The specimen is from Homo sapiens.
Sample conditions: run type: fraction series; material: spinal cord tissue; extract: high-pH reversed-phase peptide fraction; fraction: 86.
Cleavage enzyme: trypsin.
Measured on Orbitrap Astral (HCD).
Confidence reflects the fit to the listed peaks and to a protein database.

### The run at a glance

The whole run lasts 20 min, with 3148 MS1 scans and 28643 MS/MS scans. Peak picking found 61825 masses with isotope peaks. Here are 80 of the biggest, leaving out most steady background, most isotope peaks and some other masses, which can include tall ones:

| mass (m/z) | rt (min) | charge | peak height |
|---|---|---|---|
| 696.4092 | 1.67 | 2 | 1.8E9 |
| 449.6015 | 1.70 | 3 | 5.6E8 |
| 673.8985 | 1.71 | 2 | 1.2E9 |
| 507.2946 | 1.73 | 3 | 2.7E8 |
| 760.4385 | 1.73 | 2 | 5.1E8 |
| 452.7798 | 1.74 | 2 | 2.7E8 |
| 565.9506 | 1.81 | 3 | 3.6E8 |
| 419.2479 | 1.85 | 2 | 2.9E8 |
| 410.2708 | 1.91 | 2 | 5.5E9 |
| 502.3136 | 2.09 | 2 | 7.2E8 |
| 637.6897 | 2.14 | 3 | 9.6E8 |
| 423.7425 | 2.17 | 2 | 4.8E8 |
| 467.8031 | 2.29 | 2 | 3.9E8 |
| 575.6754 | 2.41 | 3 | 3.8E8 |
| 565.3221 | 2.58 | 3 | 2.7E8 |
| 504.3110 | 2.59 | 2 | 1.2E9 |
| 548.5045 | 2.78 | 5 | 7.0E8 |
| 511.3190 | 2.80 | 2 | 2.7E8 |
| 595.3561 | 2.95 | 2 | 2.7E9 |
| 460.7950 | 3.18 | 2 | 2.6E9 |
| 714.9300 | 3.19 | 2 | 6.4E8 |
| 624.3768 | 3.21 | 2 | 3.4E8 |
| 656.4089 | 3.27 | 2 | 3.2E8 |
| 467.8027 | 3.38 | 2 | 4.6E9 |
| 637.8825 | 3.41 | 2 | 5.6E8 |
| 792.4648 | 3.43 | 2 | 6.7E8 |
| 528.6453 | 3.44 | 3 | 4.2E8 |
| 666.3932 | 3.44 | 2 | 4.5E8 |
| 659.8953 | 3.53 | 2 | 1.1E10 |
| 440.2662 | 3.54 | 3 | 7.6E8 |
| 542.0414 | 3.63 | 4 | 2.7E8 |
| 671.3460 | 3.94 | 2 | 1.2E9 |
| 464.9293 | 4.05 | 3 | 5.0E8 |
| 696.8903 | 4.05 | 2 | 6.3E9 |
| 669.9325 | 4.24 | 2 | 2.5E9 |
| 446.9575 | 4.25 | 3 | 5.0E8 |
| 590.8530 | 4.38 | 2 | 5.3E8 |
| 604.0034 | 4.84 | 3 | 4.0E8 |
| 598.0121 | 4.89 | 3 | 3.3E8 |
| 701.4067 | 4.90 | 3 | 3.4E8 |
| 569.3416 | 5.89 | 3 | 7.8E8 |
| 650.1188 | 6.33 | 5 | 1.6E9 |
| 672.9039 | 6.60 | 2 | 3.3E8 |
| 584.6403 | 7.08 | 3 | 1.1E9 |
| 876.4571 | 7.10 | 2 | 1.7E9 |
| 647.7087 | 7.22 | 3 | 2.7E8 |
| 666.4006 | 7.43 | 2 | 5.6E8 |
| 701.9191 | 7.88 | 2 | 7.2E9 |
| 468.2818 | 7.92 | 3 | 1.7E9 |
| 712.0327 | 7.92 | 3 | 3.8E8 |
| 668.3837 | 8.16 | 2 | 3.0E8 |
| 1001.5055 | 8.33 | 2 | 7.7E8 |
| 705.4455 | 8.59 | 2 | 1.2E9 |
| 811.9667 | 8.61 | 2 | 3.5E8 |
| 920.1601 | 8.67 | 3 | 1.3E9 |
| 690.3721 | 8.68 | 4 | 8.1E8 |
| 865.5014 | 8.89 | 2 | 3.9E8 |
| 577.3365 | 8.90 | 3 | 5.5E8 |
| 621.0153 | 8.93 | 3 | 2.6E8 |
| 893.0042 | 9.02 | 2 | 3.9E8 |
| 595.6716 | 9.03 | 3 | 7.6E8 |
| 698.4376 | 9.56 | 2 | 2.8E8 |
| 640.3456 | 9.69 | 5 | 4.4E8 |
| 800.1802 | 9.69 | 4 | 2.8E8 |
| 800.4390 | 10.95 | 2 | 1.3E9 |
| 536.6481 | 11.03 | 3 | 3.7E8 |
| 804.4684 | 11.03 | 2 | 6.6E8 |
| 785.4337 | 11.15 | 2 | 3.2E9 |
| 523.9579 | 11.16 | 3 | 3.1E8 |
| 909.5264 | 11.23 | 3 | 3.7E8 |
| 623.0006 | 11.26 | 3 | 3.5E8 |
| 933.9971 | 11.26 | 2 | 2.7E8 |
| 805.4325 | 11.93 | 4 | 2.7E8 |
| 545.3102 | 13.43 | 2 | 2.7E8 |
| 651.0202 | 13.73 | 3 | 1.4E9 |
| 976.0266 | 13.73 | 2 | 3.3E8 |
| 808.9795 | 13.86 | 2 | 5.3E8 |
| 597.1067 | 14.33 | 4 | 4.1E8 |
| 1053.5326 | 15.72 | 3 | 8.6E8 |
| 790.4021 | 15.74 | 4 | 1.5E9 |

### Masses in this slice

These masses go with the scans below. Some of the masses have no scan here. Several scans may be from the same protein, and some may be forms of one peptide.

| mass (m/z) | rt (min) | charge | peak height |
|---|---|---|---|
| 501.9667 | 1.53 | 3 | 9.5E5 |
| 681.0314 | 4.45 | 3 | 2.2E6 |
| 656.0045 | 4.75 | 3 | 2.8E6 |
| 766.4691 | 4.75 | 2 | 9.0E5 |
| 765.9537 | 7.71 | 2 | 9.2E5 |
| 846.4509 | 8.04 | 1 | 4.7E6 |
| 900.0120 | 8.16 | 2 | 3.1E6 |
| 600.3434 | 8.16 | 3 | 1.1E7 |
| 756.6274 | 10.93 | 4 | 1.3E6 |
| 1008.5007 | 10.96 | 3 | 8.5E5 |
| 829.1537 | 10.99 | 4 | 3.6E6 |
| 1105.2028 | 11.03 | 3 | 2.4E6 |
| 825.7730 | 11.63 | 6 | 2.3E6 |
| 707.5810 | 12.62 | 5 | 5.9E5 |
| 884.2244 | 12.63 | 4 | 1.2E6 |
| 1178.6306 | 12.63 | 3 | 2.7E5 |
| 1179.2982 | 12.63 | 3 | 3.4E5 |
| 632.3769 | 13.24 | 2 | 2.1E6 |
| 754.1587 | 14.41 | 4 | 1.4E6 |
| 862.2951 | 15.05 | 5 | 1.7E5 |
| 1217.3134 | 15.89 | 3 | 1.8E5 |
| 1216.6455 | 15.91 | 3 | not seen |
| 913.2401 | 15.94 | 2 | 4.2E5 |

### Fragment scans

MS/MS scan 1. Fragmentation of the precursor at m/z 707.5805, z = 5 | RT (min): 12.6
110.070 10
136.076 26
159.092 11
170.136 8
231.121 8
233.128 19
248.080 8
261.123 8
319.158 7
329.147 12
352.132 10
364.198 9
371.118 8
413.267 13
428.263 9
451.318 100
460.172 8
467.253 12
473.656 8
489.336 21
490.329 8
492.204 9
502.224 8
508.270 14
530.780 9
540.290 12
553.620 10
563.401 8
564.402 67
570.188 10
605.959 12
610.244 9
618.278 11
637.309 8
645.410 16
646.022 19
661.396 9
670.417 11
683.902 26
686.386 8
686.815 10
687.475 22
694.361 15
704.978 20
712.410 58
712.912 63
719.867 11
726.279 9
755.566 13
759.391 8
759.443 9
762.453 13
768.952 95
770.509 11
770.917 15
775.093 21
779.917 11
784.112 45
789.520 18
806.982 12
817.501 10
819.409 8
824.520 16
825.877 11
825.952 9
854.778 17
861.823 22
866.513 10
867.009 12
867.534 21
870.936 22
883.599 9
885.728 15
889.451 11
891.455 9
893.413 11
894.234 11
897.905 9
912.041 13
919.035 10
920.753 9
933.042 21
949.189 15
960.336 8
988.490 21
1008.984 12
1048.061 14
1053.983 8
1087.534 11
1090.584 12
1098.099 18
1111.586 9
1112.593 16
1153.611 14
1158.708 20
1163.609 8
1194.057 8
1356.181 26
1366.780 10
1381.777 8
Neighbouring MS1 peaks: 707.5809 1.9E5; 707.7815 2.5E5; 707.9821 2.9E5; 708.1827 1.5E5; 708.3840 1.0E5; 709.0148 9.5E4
Assigned peaks: 451.318 y1, 564.402 y2, 824.520 y4, 489.336 b2, 687.475 b4, 1158.708 b8, 1366.780 b10, 683.902 b10^2, 712.410 b11^2, 768.952 b12^2, 867.009 b14^2, 1111.586 b18^2, 770.509 b5-H2O, 883.599 b6-H2O, 1153.611 b19-NH3^2, 110.070 Imm-H, 136.076 Imm-Y, 712.912 b11^2 isotope
First choice: (tmtpro)-ALVVTIQEAHGLPVMDDQTQGSDPYIK(tmtpro)
Probability correct: 90%
Not ruled out: none

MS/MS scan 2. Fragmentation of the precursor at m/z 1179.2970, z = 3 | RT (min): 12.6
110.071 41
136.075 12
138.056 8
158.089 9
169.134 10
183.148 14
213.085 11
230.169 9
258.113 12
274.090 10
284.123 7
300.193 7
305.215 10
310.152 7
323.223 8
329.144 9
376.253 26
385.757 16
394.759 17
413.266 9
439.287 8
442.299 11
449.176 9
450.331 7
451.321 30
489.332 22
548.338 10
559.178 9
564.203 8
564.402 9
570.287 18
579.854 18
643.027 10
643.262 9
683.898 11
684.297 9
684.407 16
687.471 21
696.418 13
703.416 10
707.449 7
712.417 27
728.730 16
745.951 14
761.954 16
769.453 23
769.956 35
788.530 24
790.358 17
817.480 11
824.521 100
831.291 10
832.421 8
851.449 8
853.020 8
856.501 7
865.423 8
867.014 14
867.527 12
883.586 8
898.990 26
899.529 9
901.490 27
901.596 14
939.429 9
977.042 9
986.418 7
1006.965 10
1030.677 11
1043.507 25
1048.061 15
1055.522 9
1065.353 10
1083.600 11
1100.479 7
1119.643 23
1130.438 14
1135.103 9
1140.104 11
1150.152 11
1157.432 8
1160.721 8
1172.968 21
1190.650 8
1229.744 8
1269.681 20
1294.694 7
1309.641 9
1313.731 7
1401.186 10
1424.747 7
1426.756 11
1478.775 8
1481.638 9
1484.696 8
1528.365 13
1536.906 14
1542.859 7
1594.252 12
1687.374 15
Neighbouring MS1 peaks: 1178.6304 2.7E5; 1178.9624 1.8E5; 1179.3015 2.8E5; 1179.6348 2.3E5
Assigned peaks: 451.321 y1, 564.402 y2, 824.521 y4, 1083.600 y7, 376.253 b1, 489.332 b2, 687.471 b4, 788.530 b5, 901.596 b6, 1229.744 b9, 683.898 b10^2, 712.417 b11^2, 1536.906 b12, 817.480 b13^2, 867.014 b14^2, 1294.694 y9-H2O, 883.586 b6-H2O, 703.416 b11-H2O^2, 1172.968 precursor-NH3^3, 300.193 internal-VVT, 329.144 internal-QEA, 110.071 Imm-H, 136.075 Imm-Y, 305.215 whole tag
First choice: (tmtpro)-ALVVTIQEAHGLPVMDDQTQGSDPYIK(tmtpro) via the M+2 peak
Probability correct: 98%
Not ruled out: none

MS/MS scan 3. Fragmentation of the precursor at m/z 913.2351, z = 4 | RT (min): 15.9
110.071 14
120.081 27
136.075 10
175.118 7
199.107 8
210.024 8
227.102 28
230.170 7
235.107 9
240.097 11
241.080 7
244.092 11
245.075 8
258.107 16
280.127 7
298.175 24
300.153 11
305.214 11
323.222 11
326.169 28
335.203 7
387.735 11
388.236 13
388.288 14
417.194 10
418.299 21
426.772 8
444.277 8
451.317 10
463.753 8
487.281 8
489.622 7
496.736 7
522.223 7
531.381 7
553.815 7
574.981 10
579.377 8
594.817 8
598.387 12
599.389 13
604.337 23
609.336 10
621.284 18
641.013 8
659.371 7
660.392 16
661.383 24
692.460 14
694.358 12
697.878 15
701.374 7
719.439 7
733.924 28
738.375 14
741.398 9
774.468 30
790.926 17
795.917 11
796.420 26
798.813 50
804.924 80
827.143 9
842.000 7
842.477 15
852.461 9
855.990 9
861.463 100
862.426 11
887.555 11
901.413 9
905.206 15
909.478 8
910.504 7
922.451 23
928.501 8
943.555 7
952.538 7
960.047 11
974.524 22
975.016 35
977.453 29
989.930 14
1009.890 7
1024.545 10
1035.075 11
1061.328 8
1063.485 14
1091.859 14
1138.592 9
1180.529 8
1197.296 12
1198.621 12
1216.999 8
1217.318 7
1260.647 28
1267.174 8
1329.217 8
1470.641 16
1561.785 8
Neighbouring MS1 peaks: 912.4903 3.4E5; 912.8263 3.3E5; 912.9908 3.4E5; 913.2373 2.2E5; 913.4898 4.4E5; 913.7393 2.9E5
Assigned peaks: 175.118 y1, 621.284 y5, 862.426 y7, 977.453 y8, 1260.647 y11, 553.815 b7^2, 604.337 b8^2, 804.924 b11^2, 861.463 b12^2, 974.524 b14^2, 795.917 b11-H2O^2, 796.420 b11-NH3^2, 852.461 b12-H2O^2, 300.153 internal-ELG, 326.169 internal-PEV, 136.075 Imm-Y, 305.214 whole tag
First choice: (tmtpro)-SYRPAQVTWSQLPEVVELGILDQLSTEER via the M+2 peak
Probability correct: 90%
Not ruled out: none

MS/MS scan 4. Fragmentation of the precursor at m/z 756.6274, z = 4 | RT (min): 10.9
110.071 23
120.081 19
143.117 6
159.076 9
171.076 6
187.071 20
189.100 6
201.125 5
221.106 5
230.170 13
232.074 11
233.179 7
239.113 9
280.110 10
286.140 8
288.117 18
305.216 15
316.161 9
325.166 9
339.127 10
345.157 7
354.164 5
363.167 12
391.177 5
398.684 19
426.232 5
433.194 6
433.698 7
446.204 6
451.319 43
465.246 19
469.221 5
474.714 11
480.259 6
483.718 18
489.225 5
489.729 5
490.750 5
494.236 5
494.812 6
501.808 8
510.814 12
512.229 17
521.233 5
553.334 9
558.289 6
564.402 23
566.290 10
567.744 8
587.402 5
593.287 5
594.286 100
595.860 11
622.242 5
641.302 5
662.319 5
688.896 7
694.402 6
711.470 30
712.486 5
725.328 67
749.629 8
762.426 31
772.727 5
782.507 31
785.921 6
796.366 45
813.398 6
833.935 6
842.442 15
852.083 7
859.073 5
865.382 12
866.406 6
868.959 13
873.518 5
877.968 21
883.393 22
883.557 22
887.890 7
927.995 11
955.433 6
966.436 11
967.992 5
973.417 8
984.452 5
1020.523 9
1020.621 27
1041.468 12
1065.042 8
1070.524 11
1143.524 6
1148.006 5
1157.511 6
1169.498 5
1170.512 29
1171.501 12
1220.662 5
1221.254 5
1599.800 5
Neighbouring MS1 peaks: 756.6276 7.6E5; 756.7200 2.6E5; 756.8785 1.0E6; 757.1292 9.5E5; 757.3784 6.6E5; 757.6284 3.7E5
Assigned peaks: 451.319 y1, 564.402 y2, 711.470 y3, 782.507 y4, 883.557 y5, 1020.621 y6, 510.814 y6^2, 595.860 y8^2, 688.896 y10^2, 762.426 y11^2, 842.442 y12^2, 877.968 y13^2, 1020.523 y16^2, 465.246 b1, 594.286 b2, 725.328 b3, 796.366 b4, 883.393 b5, 984.452 b6, 1041.468 b7, 1170.512 b8, 501.808 y6-H2O^2, 833.935 y12-NH3^2, 868.959 y13-H2O^2, 865.382 b5-H2O, 966.436 b6-H2O, 1148.006 b19-H2O^2, 566.290 a2, 159.076 internal-AS, 187.071 internal-GE, 232.074 internal-AC(cam), 239.113 internal-HT, 286.140 internal-GEV, 288.117 internal-TGE, 110.071 Imm-H, 120.081 Imm-F, 305.216 whole tag
First choice: (tmtpro)-C(cam)EMASTGEVAC(cam)FGEGIHTAFLK(tmtpro)
Probability correct: 99%
Not ruled out: none

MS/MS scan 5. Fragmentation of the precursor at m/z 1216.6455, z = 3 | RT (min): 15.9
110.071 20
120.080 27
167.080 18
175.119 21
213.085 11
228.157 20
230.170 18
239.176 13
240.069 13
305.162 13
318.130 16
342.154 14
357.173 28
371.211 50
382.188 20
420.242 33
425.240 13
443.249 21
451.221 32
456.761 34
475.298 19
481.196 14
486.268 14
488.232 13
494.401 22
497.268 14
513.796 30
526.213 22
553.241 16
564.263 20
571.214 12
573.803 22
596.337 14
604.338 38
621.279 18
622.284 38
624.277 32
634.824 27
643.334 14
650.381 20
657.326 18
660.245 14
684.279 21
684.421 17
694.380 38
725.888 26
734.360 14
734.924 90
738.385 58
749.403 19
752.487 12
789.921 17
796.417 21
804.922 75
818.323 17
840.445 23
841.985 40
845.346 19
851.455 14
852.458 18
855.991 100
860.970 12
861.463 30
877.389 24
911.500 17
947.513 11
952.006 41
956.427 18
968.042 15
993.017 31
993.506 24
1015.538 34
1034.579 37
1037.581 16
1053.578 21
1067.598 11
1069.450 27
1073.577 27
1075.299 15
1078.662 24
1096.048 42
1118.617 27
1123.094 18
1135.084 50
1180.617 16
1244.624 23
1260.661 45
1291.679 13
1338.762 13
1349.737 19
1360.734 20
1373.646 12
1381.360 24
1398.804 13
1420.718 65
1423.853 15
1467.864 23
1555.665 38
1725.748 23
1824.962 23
Assigned peaks: 175.119 y1, 621.279 y5, 734.360 y6, 1420.718 y25^2, 604.338 b8^2, 804.922 b11^2, 861.463 b12^2, 1073.577 b16^2, 694.380 b3-NH3, 796.417 b11-NH3^2, 852.458 b12-H2O^2, 1015.538 b15-NH3^2
First choice: (tmtpro)-SYRPAQVTWSQLPEVVELGILDQLSTEER
Probability correct: 90%
Not ruled out: none

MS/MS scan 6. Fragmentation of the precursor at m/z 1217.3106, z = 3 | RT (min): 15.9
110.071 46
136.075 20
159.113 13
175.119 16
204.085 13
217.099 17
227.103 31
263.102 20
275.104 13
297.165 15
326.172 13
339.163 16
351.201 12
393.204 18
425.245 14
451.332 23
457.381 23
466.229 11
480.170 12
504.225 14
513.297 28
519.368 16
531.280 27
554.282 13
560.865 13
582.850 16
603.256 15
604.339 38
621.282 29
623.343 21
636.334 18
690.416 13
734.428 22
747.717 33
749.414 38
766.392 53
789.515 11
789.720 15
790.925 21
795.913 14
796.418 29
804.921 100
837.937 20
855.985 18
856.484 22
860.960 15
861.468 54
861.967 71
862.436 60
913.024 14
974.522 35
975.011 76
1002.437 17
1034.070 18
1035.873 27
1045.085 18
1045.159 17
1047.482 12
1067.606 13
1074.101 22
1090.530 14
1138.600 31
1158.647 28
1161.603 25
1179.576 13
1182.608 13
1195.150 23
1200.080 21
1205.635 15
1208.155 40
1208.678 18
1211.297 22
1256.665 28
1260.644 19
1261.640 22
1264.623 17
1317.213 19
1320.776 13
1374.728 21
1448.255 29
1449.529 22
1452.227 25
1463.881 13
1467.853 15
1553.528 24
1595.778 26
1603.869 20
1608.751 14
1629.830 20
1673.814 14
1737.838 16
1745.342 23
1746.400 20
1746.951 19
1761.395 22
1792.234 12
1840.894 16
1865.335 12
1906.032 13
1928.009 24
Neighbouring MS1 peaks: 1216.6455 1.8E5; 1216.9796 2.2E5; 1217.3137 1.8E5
Assigned peaks: 175.119 y1, 621.282 y5, 862.436 y7, 1090.530 y9, 1260.644 y11, 604.339 b8^2, 804.921 b11^2, 861.468 b12^2, 974.522 b14^2, 795.913 b11-H2O^2, 796.418 b11-NH3^2, 136.075 Imm-Y, 861.967 b12^2 isotope, 1261.640 y11 isotope
First choice: (tmtpro)-SYRPAQVTWSQLPEVVELGILDQLSTEER via the M+2 peak
Probability correct: 75%
Not ruled out: none

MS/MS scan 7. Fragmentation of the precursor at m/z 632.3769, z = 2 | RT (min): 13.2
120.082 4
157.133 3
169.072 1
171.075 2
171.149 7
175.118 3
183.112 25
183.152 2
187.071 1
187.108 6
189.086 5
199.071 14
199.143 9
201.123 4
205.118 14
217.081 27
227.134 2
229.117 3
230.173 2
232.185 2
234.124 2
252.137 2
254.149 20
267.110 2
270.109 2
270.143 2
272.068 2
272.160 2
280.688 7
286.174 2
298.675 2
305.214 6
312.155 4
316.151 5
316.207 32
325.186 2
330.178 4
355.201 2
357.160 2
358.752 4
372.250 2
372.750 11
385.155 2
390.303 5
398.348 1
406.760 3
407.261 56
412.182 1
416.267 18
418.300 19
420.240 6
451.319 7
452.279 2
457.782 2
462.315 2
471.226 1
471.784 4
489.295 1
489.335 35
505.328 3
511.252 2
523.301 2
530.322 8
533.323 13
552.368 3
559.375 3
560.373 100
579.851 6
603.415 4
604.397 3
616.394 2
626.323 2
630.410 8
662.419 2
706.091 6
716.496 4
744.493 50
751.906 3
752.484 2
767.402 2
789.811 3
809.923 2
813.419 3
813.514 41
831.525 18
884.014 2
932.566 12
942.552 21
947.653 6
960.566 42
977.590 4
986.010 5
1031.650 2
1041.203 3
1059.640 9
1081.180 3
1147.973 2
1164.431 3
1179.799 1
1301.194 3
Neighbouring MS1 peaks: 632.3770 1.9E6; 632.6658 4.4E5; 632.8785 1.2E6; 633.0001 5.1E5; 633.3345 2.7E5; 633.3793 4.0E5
Assigned peaks: 205.118 y2, 418.300 b1, 489.335 b2, 560.373 b3, 744.493 b5, 831.525 b6, 960.566 b7, 1059.640 b8, 187.108 y2-H2O, 286.174 y3-H2O, 813.514 b6-H2O, 942.552 b7-H2O, 390.303 a1, 716.496 a5, 171.149 internal-VV-CO, 183.112 internal-IS-H2O, 189.086 internal-SE-CO, 199.071 internal-SE-H2O, 199.143 internal-VV, 201.123 internal-IS, 217.081 internal-SE, 229.117 internal-EV, 254.149 internal-AIS-H2O, 272.160 internal-AIS, 316.151 internal-SEV, 305.214 whole tag
First choice: (tmtpro)-LAAAISEVVS
Probability correct: 99%
Not ruled out: none

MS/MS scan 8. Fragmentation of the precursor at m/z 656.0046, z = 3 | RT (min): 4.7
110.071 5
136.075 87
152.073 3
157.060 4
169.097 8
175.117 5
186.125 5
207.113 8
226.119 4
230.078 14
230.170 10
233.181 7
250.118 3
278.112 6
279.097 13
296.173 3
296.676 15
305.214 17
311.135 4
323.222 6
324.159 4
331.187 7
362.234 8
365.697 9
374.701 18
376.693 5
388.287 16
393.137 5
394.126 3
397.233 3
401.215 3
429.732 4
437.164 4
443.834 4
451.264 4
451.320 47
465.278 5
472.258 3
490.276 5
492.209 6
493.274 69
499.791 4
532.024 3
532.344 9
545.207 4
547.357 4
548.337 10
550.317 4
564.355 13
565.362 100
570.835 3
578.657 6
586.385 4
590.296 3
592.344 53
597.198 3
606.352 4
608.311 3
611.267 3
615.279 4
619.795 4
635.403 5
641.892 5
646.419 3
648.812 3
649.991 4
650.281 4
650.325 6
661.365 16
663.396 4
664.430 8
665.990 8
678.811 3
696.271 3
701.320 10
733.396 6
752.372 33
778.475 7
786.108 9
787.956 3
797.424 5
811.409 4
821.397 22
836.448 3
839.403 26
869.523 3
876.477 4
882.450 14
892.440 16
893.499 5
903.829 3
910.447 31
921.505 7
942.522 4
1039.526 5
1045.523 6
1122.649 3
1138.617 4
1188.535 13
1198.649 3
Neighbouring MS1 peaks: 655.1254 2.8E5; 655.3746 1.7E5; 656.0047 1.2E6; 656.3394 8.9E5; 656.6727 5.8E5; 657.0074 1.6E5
Assigned peaks: 451.320 y1, 565.362 y2, 664.430 y3, 778.475 y4, 893.499 y5, 362.234 b1, 493.274 b2, 592.344 b3, 752.372 b4, 839.403 b5, 910.447 b6, 1188.535 b8, 548.337 y2-NH3, 646.419 y3-H2O, 876.477 y5-NH3, 1039.526 y6-NH3, 821.397 b5-H2O, 892.440 b6-H2O, 465.278 a2, 564.355 a3, 811.409 a5, 882.450 a6, 650.325 precursor-NH3^3, 230.078 internal-DN, 279.097 internal-YD, 393.137 internal-YDN, 437.164 internal-SAYD, 492.209 internal-YDNV, 136.075 Imm-Y, 305.214 whole tag
First choice: (tmtpro)-GMVC(cam)SAYDNVNK(tmtpro)
Probability correct: 99%
Not ruled out: none

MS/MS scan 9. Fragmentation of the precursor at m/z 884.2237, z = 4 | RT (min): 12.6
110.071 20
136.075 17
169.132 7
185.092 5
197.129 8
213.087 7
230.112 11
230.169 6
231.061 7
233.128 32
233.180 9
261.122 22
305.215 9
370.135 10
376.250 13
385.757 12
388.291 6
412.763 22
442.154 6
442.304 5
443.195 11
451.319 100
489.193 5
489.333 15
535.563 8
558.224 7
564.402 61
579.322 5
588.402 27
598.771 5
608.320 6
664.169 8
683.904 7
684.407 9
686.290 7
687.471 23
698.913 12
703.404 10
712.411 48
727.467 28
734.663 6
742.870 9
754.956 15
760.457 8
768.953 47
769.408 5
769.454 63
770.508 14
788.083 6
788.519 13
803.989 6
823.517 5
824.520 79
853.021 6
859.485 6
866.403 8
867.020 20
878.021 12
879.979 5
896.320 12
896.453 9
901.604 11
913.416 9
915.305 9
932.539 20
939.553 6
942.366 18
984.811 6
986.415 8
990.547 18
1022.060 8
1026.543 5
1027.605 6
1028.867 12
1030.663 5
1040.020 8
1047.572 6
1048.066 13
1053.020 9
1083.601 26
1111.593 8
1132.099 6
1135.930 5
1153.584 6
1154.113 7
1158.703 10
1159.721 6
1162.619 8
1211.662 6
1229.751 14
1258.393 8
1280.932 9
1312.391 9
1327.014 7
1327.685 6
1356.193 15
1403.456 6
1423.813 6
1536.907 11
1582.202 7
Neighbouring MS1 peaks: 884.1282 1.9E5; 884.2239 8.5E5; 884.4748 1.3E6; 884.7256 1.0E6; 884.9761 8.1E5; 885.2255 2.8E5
Same neutral mass as scan 1, in a different charge state and at about the same time. Shared peaks include that scan's b10^2, b11^2, b12^2, b14^2, b18^2, y1, y2 and y4.
Assigned peaks: 451.319 y1, 564.402 y2, 727.467 y3, 824.520 y4, 412.763 y4^2, 939.553 y5, 1083.601 y7, 1211.662 y8, 376.250 b1, 489.333 b2, 588.402 b3, 687.471 b4, 788.519 b5, 901.604 b6, 1158.703 b8, 1229.751 b9, 683.904 b10^2, 1423.813 b11, 712.411 b11^2, 1536.907 b12, 768.953 b12^2, 867.020 b14^2, 932.539 b15^2, 1047.572 b17^2, 1111.593 b18^2, 770.508 b5-H2O, 703.404 b11-H2O^2, 879.979 precursor-NH3^4, 169.132 internal-PV-CO, 185.092 internal-DP-CO, 197.129 internal-PV, 213.087 internal-DP, 230.112 internal-QT, 231.061 internal-DD, 233.128 internal-PY-CO, 261.122 internal-PY, 443.195 internal-PVMD, 558.224 internal-PVMDD, 110.071 Imm-H, 136.075 Imm-Y, 305.215 whole tag, 684.407 b10^2 isotope, 769.454 b12^2 isotope, 1048.066 b17^2 isotope
First choice: (tmtpro)-ALVVTIQEAHGLPVMDDQTQGSDPYIK(tmtpro)
Probability correct: 99%
Not ruled out: none

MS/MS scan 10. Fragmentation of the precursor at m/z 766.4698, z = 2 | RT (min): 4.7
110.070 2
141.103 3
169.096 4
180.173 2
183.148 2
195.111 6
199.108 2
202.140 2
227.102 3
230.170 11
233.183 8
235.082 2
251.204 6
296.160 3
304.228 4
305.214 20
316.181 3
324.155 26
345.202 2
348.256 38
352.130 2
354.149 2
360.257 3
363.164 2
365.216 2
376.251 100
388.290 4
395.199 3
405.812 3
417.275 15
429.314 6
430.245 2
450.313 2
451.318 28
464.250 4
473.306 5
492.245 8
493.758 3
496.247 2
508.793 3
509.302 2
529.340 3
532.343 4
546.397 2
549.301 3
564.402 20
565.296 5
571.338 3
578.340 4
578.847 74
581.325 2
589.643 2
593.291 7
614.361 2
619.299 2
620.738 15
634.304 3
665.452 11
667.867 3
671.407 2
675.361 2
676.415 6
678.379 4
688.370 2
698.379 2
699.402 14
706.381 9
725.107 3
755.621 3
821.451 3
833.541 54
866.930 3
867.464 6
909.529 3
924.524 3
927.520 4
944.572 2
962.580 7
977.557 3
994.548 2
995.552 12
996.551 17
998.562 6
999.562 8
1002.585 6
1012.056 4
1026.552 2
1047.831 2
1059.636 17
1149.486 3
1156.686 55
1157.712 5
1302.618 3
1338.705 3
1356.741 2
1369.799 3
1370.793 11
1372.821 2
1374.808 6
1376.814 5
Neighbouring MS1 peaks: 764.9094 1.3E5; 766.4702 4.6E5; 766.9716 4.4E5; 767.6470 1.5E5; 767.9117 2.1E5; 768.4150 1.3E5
Assigned peaks: 451.318 y1, 564.402 y2, 665.452 y3, 833.541 y5, 417.275 y5^2, 962.580 y6, 1059.636 y7, 1156.686 y8, 578.847 y8^2, 376.251 b1, 473.306 b2, 699.402 b4, 546.397 y2-H2O, 944.572 y6-H2O, 348.256 a1, 671.407 a4, 141.103 internal-PA-CO, 169.096 internal-PA, 195.111 internal-PP, 199.108 internal-PE-CO, 227.102 internal-PE, 324.155 internal-PPE, 492.245 internal-PPEPA, 593.291 internal-PPEPAT, 305.214 whole tag
First choice: (tmtpro)-APPEPATLK(tmtpro)
Probability correct: 99%
Not ruled out: none

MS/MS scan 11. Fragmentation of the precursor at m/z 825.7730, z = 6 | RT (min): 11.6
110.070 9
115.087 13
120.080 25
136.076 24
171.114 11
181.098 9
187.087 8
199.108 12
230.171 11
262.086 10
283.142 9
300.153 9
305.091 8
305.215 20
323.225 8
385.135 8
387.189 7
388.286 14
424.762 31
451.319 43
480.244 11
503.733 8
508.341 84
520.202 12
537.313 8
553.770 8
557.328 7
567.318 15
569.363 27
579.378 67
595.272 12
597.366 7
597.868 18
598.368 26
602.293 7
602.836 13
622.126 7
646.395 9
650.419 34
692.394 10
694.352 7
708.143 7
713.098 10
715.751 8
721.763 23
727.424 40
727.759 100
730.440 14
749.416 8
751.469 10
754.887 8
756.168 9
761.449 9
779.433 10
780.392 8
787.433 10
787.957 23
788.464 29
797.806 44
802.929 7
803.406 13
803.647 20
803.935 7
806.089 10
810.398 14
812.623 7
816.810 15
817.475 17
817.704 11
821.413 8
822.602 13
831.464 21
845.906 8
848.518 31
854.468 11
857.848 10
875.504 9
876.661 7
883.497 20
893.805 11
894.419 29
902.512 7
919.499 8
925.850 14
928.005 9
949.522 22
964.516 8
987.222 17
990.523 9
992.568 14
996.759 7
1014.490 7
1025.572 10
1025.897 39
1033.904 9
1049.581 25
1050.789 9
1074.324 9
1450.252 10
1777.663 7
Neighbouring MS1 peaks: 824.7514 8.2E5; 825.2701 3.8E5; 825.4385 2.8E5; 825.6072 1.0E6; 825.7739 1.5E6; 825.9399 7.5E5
Assigned peaks: 451.319 y1, 508.341 y2, 579.378 y3, 650.419 y4, 751.469 y5, 848.518 y6, 424.762 y6^2, 992.568 y8, 569.363 b5^2, 597.868 b6^2, 646.395 b7^2, 730.440 b9^2, 787.957 b10^2, 831.464 b11^2, 727.759 b13^3, 797.806 b15^3, 816.810 b16^3, 925.850 b19^3, 949.522 b20^3, 987.222 b21^3, 1025.572 b22^3, 779.433 b10-NH3^2, 822.602 precursor-NH3^6, 171.114 internal-GI, 181.098 internal-PT-H2O, 199.108 internal-PT, 262.086 internal-TC(cam), 300.153 internal-EGI, 305.091 internal-C(cam)GS, 385.135 internal-GPDD, 387.189 internal-DALS, 480.244 internal-PIGPD, 595.272 internal-PIGPDD, 120.080 Imm-F, 305.215 whole tag, 598.368 b6^2 isotope, 788.464 b10^2 isotope
First choice: (tmtpro)-K(tmtpro)EGITGPPADSSK(tmtpro)PIGPDDAIDALSSDFTC(cam)GSPTAAGK(tmtpro) via the M+2 peak
Probability correct: 99%
Not ruled out: none

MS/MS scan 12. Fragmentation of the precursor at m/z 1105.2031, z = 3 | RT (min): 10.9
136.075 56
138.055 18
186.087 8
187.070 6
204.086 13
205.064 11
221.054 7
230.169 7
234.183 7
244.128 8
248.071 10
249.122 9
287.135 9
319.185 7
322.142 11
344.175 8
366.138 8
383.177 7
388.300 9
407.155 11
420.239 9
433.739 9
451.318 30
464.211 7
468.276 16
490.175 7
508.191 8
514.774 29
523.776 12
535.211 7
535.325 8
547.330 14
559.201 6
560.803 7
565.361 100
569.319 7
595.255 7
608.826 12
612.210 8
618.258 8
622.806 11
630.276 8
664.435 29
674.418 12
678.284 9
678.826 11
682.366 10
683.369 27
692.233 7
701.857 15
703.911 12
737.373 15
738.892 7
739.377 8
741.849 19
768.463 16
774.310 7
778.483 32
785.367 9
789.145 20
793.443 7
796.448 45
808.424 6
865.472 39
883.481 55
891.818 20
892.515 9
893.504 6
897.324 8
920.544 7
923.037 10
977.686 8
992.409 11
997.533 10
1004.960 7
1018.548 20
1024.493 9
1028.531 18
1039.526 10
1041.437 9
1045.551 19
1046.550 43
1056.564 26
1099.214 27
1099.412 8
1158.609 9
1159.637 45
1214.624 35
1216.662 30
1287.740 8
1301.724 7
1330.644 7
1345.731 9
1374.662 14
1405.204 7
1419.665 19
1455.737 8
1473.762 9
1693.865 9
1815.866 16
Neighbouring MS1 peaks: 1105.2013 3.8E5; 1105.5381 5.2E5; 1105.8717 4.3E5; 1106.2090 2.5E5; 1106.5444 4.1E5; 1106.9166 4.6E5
Compared with scan 8, this peptide measures about 1347.60 Da heavier. The peaks in common include scan 8's y1, y2, y3, y4 and y5.
Assigned peaks: 451.318 y1, 565.361 y2, 664.435 y3, 778.483 y4, 893.504 y5, 1056.564 y6, 1214.624 y8, 1374.662 y9, 737.373 y10^2, 468.276 b1, 569.319 b2, 683.369 b3, 796.448 b4, 883.481 b5, 1046.550 b6, 1159.637 b7, 1216.662 b8, 1473.762 b11, 1693.865 b13, 1039.526 y6-NH3, 678.826 y9-H2O^2, 865.472 b5-H2O, 1028.531 b6-H2O, 1455.737 b11-H2O, 768.463 a4, 1018.548 a6, 1099.214 precursor-H2O^3, 187.070 internal-GE, 205.064 internal-GM(ox), 248.071 internal-C(cam)S, 322.142 internal-SAY, 136.075 Imm-Y
First choice: (tmtpro)-YTNLSYIGEGAYGM(ox)VC(cam)SAYDNVNK(tmtpro)
Probability correct: 99%
Not ruled out: none

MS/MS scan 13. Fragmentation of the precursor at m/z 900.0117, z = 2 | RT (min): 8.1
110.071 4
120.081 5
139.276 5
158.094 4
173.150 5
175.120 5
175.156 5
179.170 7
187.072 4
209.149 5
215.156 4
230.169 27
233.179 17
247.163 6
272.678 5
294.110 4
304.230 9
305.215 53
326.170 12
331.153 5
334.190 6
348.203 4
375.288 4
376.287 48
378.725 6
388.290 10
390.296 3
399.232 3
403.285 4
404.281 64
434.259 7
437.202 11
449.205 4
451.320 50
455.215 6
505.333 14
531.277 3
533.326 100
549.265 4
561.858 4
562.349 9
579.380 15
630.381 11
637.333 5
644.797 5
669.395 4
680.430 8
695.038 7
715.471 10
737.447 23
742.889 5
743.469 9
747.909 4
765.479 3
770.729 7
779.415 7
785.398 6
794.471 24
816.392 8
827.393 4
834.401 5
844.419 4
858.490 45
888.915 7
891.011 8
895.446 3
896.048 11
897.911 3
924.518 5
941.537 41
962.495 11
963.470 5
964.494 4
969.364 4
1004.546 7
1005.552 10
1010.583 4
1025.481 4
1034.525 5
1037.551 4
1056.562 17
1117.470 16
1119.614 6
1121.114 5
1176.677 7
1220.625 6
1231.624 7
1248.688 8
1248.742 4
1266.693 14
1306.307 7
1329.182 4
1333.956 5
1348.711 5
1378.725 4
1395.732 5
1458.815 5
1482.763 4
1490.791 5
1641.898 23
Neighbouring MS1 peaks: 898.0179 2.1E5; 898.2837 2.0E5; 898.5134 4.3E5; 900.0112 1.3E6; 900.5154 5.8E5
Assigned peaks: 451.320 y1, 579.380 y2, 680.430 y3, 737.447 y4, 794.471 y5, 941.537 y6, 1056.562 y7, 1266.693 y9, 1395.732 y10, 404.281 b1, 533.326 b2, 630.381 b3, 743.469 b4, 858.490 b5, 1005.552 b6, 1119.614 b8, 1220.625 b9, 1348.711 b10, 562.349 y2-NH3, 924.518 y6-NH3, 1248.688 y9-H2O, 1378.725 y10-NH3, 376.287 a1, 505.333 a2, 715.471 a4, 891.011 precursor-H2O^2, 326.170 internal-PLD, 455.215 internal-EPLD, 120.081 Imm-F, 305.215 whole tag
First choice: (tmtpro)-VEPLDFGGTQK(tmtpro)
Probability correct: 99%
Not ruled out: none

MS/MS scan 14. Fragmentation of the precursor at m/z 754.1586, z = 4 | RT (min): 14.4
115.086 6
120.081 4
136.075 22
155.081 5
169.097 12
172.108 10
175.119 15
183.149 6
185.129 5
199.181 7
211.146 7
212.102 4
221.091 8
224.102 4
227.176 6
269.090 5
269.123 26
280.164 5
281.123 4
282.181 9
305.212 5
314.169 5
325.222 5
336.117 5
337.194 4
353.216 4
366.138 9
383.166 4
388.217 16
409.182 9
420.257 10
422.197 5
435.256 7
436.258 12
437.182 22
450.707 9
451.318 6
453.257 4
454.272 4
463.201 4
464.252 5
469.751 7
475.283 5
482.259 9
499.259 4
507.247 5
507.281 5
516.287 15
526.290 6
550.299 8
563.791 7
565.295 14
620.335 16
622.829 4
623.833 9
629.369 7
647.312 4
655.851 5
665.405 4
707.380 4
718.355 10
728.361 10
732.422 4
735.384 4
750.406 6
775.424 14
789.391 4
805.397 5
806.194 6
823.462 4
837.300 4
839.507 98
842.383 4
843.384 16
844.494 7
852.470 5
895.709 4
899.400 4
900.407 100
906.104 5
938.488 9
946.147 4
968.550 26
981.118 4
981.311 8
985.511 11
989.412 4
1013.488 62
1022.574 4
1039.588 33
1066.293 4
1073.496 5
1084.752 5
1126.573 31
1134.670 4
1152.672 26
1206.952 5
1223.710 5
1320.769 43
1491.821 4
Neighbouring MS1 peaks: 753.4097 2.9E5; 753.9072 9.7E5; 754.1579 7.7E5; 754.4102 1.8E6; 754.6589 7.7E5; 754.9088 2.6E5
Assigned peaks: 175.119 y1, 516.287 y4, 629.369 y5, 839.507 y7, 420.257 y7^2, 968.550 y8, 1039.588 y9, 1152.672 y10, 1223.710 y11, 1320.769 y12, 1491.821 y14, 823.462 y16^2, 436.258 b1, 565.295 b2, 728.361 b3, 843.384 b4, 900.407 b5, 1013.488 b6, 1126.573 b7, 499.259 y4-NH3, 1134.670 y10-H2O, 155.081 internal-GP, 169.097 internal-PA, 185.129 internal-IA, 199.181 internal-IL-CO, 212.102 internal-NP, 227.176 internal-IL, 269.123 internal-PGN, 282.181 internal-PAL, 314.169 internal-LAE, 336.117 internal-YDG, 353.216 internal-PALA, 482.259 internal-PALAE, 550.299 internal-PGNPAL, 136.075 Imm-Y, 305.212 whole tag
First choice: (tmtpro)-MEYDGILIAGGPGNPALAEPLIQNVR via the M+1 peak
Probability correct: 99%
Not ruled out: none

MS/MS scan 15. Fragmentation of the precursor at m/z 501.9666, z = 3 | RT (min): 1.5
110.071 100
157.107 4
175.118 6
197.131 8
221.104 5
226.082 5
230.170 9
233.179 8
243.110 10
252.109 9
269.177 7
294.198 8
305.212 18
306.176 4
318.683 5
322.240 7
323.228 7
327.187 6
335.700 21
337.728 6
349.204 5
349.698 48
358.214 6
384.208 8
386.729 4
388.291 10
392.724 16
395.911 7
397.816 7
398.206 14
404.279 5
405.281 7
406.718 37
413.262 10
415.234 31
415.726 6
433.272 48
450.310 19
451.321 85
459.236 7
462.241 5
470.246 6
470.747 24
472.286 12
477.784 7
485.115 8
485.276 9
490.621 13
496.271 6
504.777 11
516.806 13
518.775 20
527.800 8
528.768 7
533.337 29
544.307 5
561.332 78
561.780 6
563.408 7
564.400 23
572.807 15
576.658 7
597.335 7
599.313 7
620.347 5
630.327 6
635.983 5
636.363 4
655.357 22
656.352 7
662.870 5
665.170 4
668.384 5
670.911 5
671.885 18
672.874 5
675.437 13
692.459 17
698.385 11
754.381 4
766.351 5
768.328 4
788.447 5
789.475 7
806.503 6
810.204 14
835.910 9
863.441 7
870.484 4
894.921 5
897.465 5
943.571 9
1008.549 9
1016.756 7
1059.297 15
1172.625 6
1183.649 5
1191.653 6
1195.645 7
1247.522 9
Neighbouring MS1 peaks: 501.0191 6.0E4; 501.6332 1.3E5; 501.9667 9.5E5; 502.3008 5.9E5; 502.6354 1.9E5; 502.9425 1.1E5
Assigned peaks: 451.321 y1, 564.400 y2, 692.459 y3, 806.503 y4, 943.571 y5, 472.286 y5^2, 433.272 b1, 561.332 b2, 698.385 b3, 349.698 b3^2, 406.718 b4^2, 470.747 b5^2, 675.437 y3-NH3, 789.475 y4-NH3, 527.800 y6-NH3^2, 544.307 b2-NH3, 398.206 b4-NH3^2, 462.241 b5-NH3^2, 518.775 b6-NH3^2, 405.281 a1, 533.337 a2, 243.110 internal-NQ, 252.109 internal-HN, 110.071 Imm-H, 305.212 whole tag
First choice: (tmtpro)-QQHNQLK(tmtpro)
Probability correct: 99%
Not ruled out: none

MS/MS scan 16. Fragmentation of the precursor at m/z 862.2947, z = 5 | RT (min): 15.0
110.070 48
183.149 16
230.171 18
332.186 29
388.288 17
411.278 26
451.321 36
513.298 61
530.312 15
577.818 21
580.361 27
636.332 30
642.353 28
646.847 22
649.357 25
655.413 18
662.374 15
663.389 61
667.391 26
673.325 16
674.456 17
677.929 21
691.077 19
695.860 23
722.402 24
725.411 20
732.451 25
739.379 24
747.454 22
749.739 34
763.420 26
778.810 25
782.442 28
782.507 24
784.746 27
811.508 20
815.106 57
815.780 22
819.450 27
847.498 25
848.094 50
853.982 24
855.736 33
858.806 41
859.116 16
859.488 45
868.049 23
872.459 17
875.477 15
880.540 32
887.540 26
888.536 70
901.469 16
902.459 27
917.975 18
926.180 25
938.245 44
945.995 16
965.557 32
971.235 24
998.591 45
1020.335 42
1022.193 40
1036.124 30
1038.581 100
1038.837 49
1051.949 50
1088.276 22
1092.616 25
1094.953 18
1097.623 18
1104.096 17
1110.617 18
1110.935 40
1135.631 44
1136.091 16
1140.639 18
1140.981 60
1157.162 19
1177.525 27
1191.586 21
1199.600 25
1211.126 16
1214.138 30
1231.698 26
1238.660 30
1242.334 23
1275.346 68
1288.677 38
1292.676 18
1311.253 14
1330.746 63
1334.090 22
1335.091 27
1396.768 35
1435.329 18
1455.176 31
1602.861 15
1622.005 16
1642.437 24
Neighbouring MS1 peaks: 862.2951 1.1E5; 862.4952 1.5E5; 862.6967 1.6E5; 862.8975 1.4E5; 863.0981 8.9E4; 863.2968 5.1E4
Assigned peaks: 451.321 y1, 580.361 y2, 782.507 y8^2, 971.235 y17^3, 1051.949 y19^3, 1094.953 y20^3, 1140.639 y21^3, 662.374 b3, 888.536 b5, 513.298 b6^2, 577.818 b7^2, 642.353 b8^2, 1396.768 b9, 819.450 b11^2, 815.106 b15^3, 858.806 b16^3, 1110.617 y14-H2O^2, 674.456 internal-QLK(tmtpro), 110.070 Imm-H, 1140.981 y21^3 isotope
First choice: (tmtpro)-DIEIIHEELQLK(tmtpro)DEEMIGPIIDK(tmtpro)LEK(tmtpro)
Probability correct: 90%
Not ruled out: none

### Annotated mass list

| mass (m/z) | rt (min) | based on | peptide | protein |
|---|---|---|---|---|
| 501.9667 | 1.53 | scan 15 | (tmtpro)-QQHNQLK(tmtpro) | RABEP1 |
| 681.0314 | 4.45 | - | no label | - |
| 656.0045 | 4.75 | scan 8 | (tmtpro)-GMVC(cam)SAYDNVNK(tmtpro) | MAPK1 |
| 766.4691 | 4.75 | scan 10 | (tmtpro)-APPEPATLK(tmtpro) | CAST |
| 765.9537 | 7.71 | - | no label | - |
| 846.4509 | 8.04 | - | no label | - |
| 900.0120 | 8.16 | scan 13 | (tmtpro)-VEPLDFGGTQK(tmtpro) | HEXB |
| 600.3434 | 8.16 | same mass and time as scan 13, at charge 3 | (tmtpro)-VEPLDFGGTQK(tmtpro) | HEXB |
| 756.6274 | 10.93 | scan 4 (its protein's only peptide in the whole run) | (tmtpro)-C(cam)EMASTGEVAC(cam)FGEGIHTAFLK(tmtpro) | CPS1 (rests on one peptide) |
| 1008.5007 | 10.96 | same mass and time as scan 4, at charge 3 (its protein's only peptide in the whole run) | (tmtpro)-C(cam)EMASTGEVAC(cam)FGEGIHTAFLK(tmtpro) | CPS1 (rests on one peptide) |
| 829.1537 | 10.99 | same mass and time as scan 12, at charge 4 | (tmtpro)-YTNLSYIGEGAYGM(ox)VC(cam)SAYDNVNK(tmtpro) | MAPK1 |
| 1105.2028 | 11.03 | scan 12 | (tmtpro)-YTNLSYIGEGAYGM(ox)VC(cam)SAYDNVNK(tmtpro) | MAPK1 |
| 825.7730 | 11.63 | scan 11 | (tmtpro)-K(tmtpro)EGITGPPADSSK(tmtpro)PIGPDDAIDALSSDFTC(cam)GSPTAAGK(tmtpro) via the M+2 peak | CAST |
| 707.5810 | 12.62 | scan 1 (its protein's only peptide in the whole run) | (tmtpro)-ALVVTIQEAHGLPVMDDQTQGSDPYIK(tmtpro) | SYT11 (rests on one peptide) |
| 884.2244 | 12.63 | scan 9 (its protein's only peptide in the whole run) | (tmtpro)-ALVVTIQEAHGLPVMDDQTQGSDPYIK(tmtpro) | SYT11 (rests on one peptide) |
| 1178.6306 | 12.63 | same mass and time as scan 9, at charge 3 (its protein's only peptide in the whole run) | (tmtpro)-ALVVTIQEAHGLPVMDDQTQGSDPYIK(tmtpro) | SYT11 (rests on one peptide) |
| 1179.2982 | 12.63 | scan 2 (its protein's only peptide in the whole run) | (tmtpro)-ALVVTIQEAHGLPVMDDQTQGSDPYIK(tmtpro) via the M+2 peak | SYT11 (rests on one peptide) |
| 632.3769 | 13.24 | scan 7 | (tmtpro)-LAAAISEVVS | CAST |
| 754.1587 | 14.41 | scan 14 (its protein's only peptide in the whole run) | (tmtpro)-MEYDGILIAGGPGNPALAEPLIQNVR via the M+1 peak | CPS1 (rests on one peptide) |
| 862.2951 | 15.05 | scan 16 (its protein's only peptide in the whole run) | (tmtpro)-DIEIIHEELQLK(tmtpro)DEEMIGPIIDK(tmtpro)LEK(tmtpro) | OLA1 (rests on one peptide) |
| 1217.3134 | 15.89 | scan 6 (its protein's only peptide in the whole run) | (tmtpro)-SYRPAQVTWSQLPEVVELGILDQLSTEER via the M+2 peak (uncertain) | ARHGEF16, if the peptide is right (rests on one peptide) |
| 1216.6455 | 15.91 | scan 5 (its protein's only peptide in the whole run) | (tmtpro)-SYRPAQVTWSQLPEVVELGILDQLSTEER | ARHGEF16 (rests on one peptide) |
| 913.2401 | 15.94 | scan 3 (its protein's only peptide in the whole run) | (tmtpro)-SYRPAQVTWSQLPEVVELGILDQLSTEER via the M+2 peak | ARHGEF16 (rests on one peptide) |

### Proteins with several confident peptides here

- Scans 4 and 14: 2 peptides of Carbamoyl-phosphate synthase [ammonia], mitochondrial (CPS1, P31327). These scans cover residues 254-279 and 1327-1348 of its 1500 residues.
- Scans 7, 10 and 11: 3 peptides of Calpastatin (CAST, P20810). These scans cover residues 212-249, 418-426 and 535-544 of its 708 residues.
- Scans 8 and 12: 2 peptides of Mitogen-activated protein kinase 1 (MAPK1, P28482). These scans cover residues 25-48 of its 360 residues.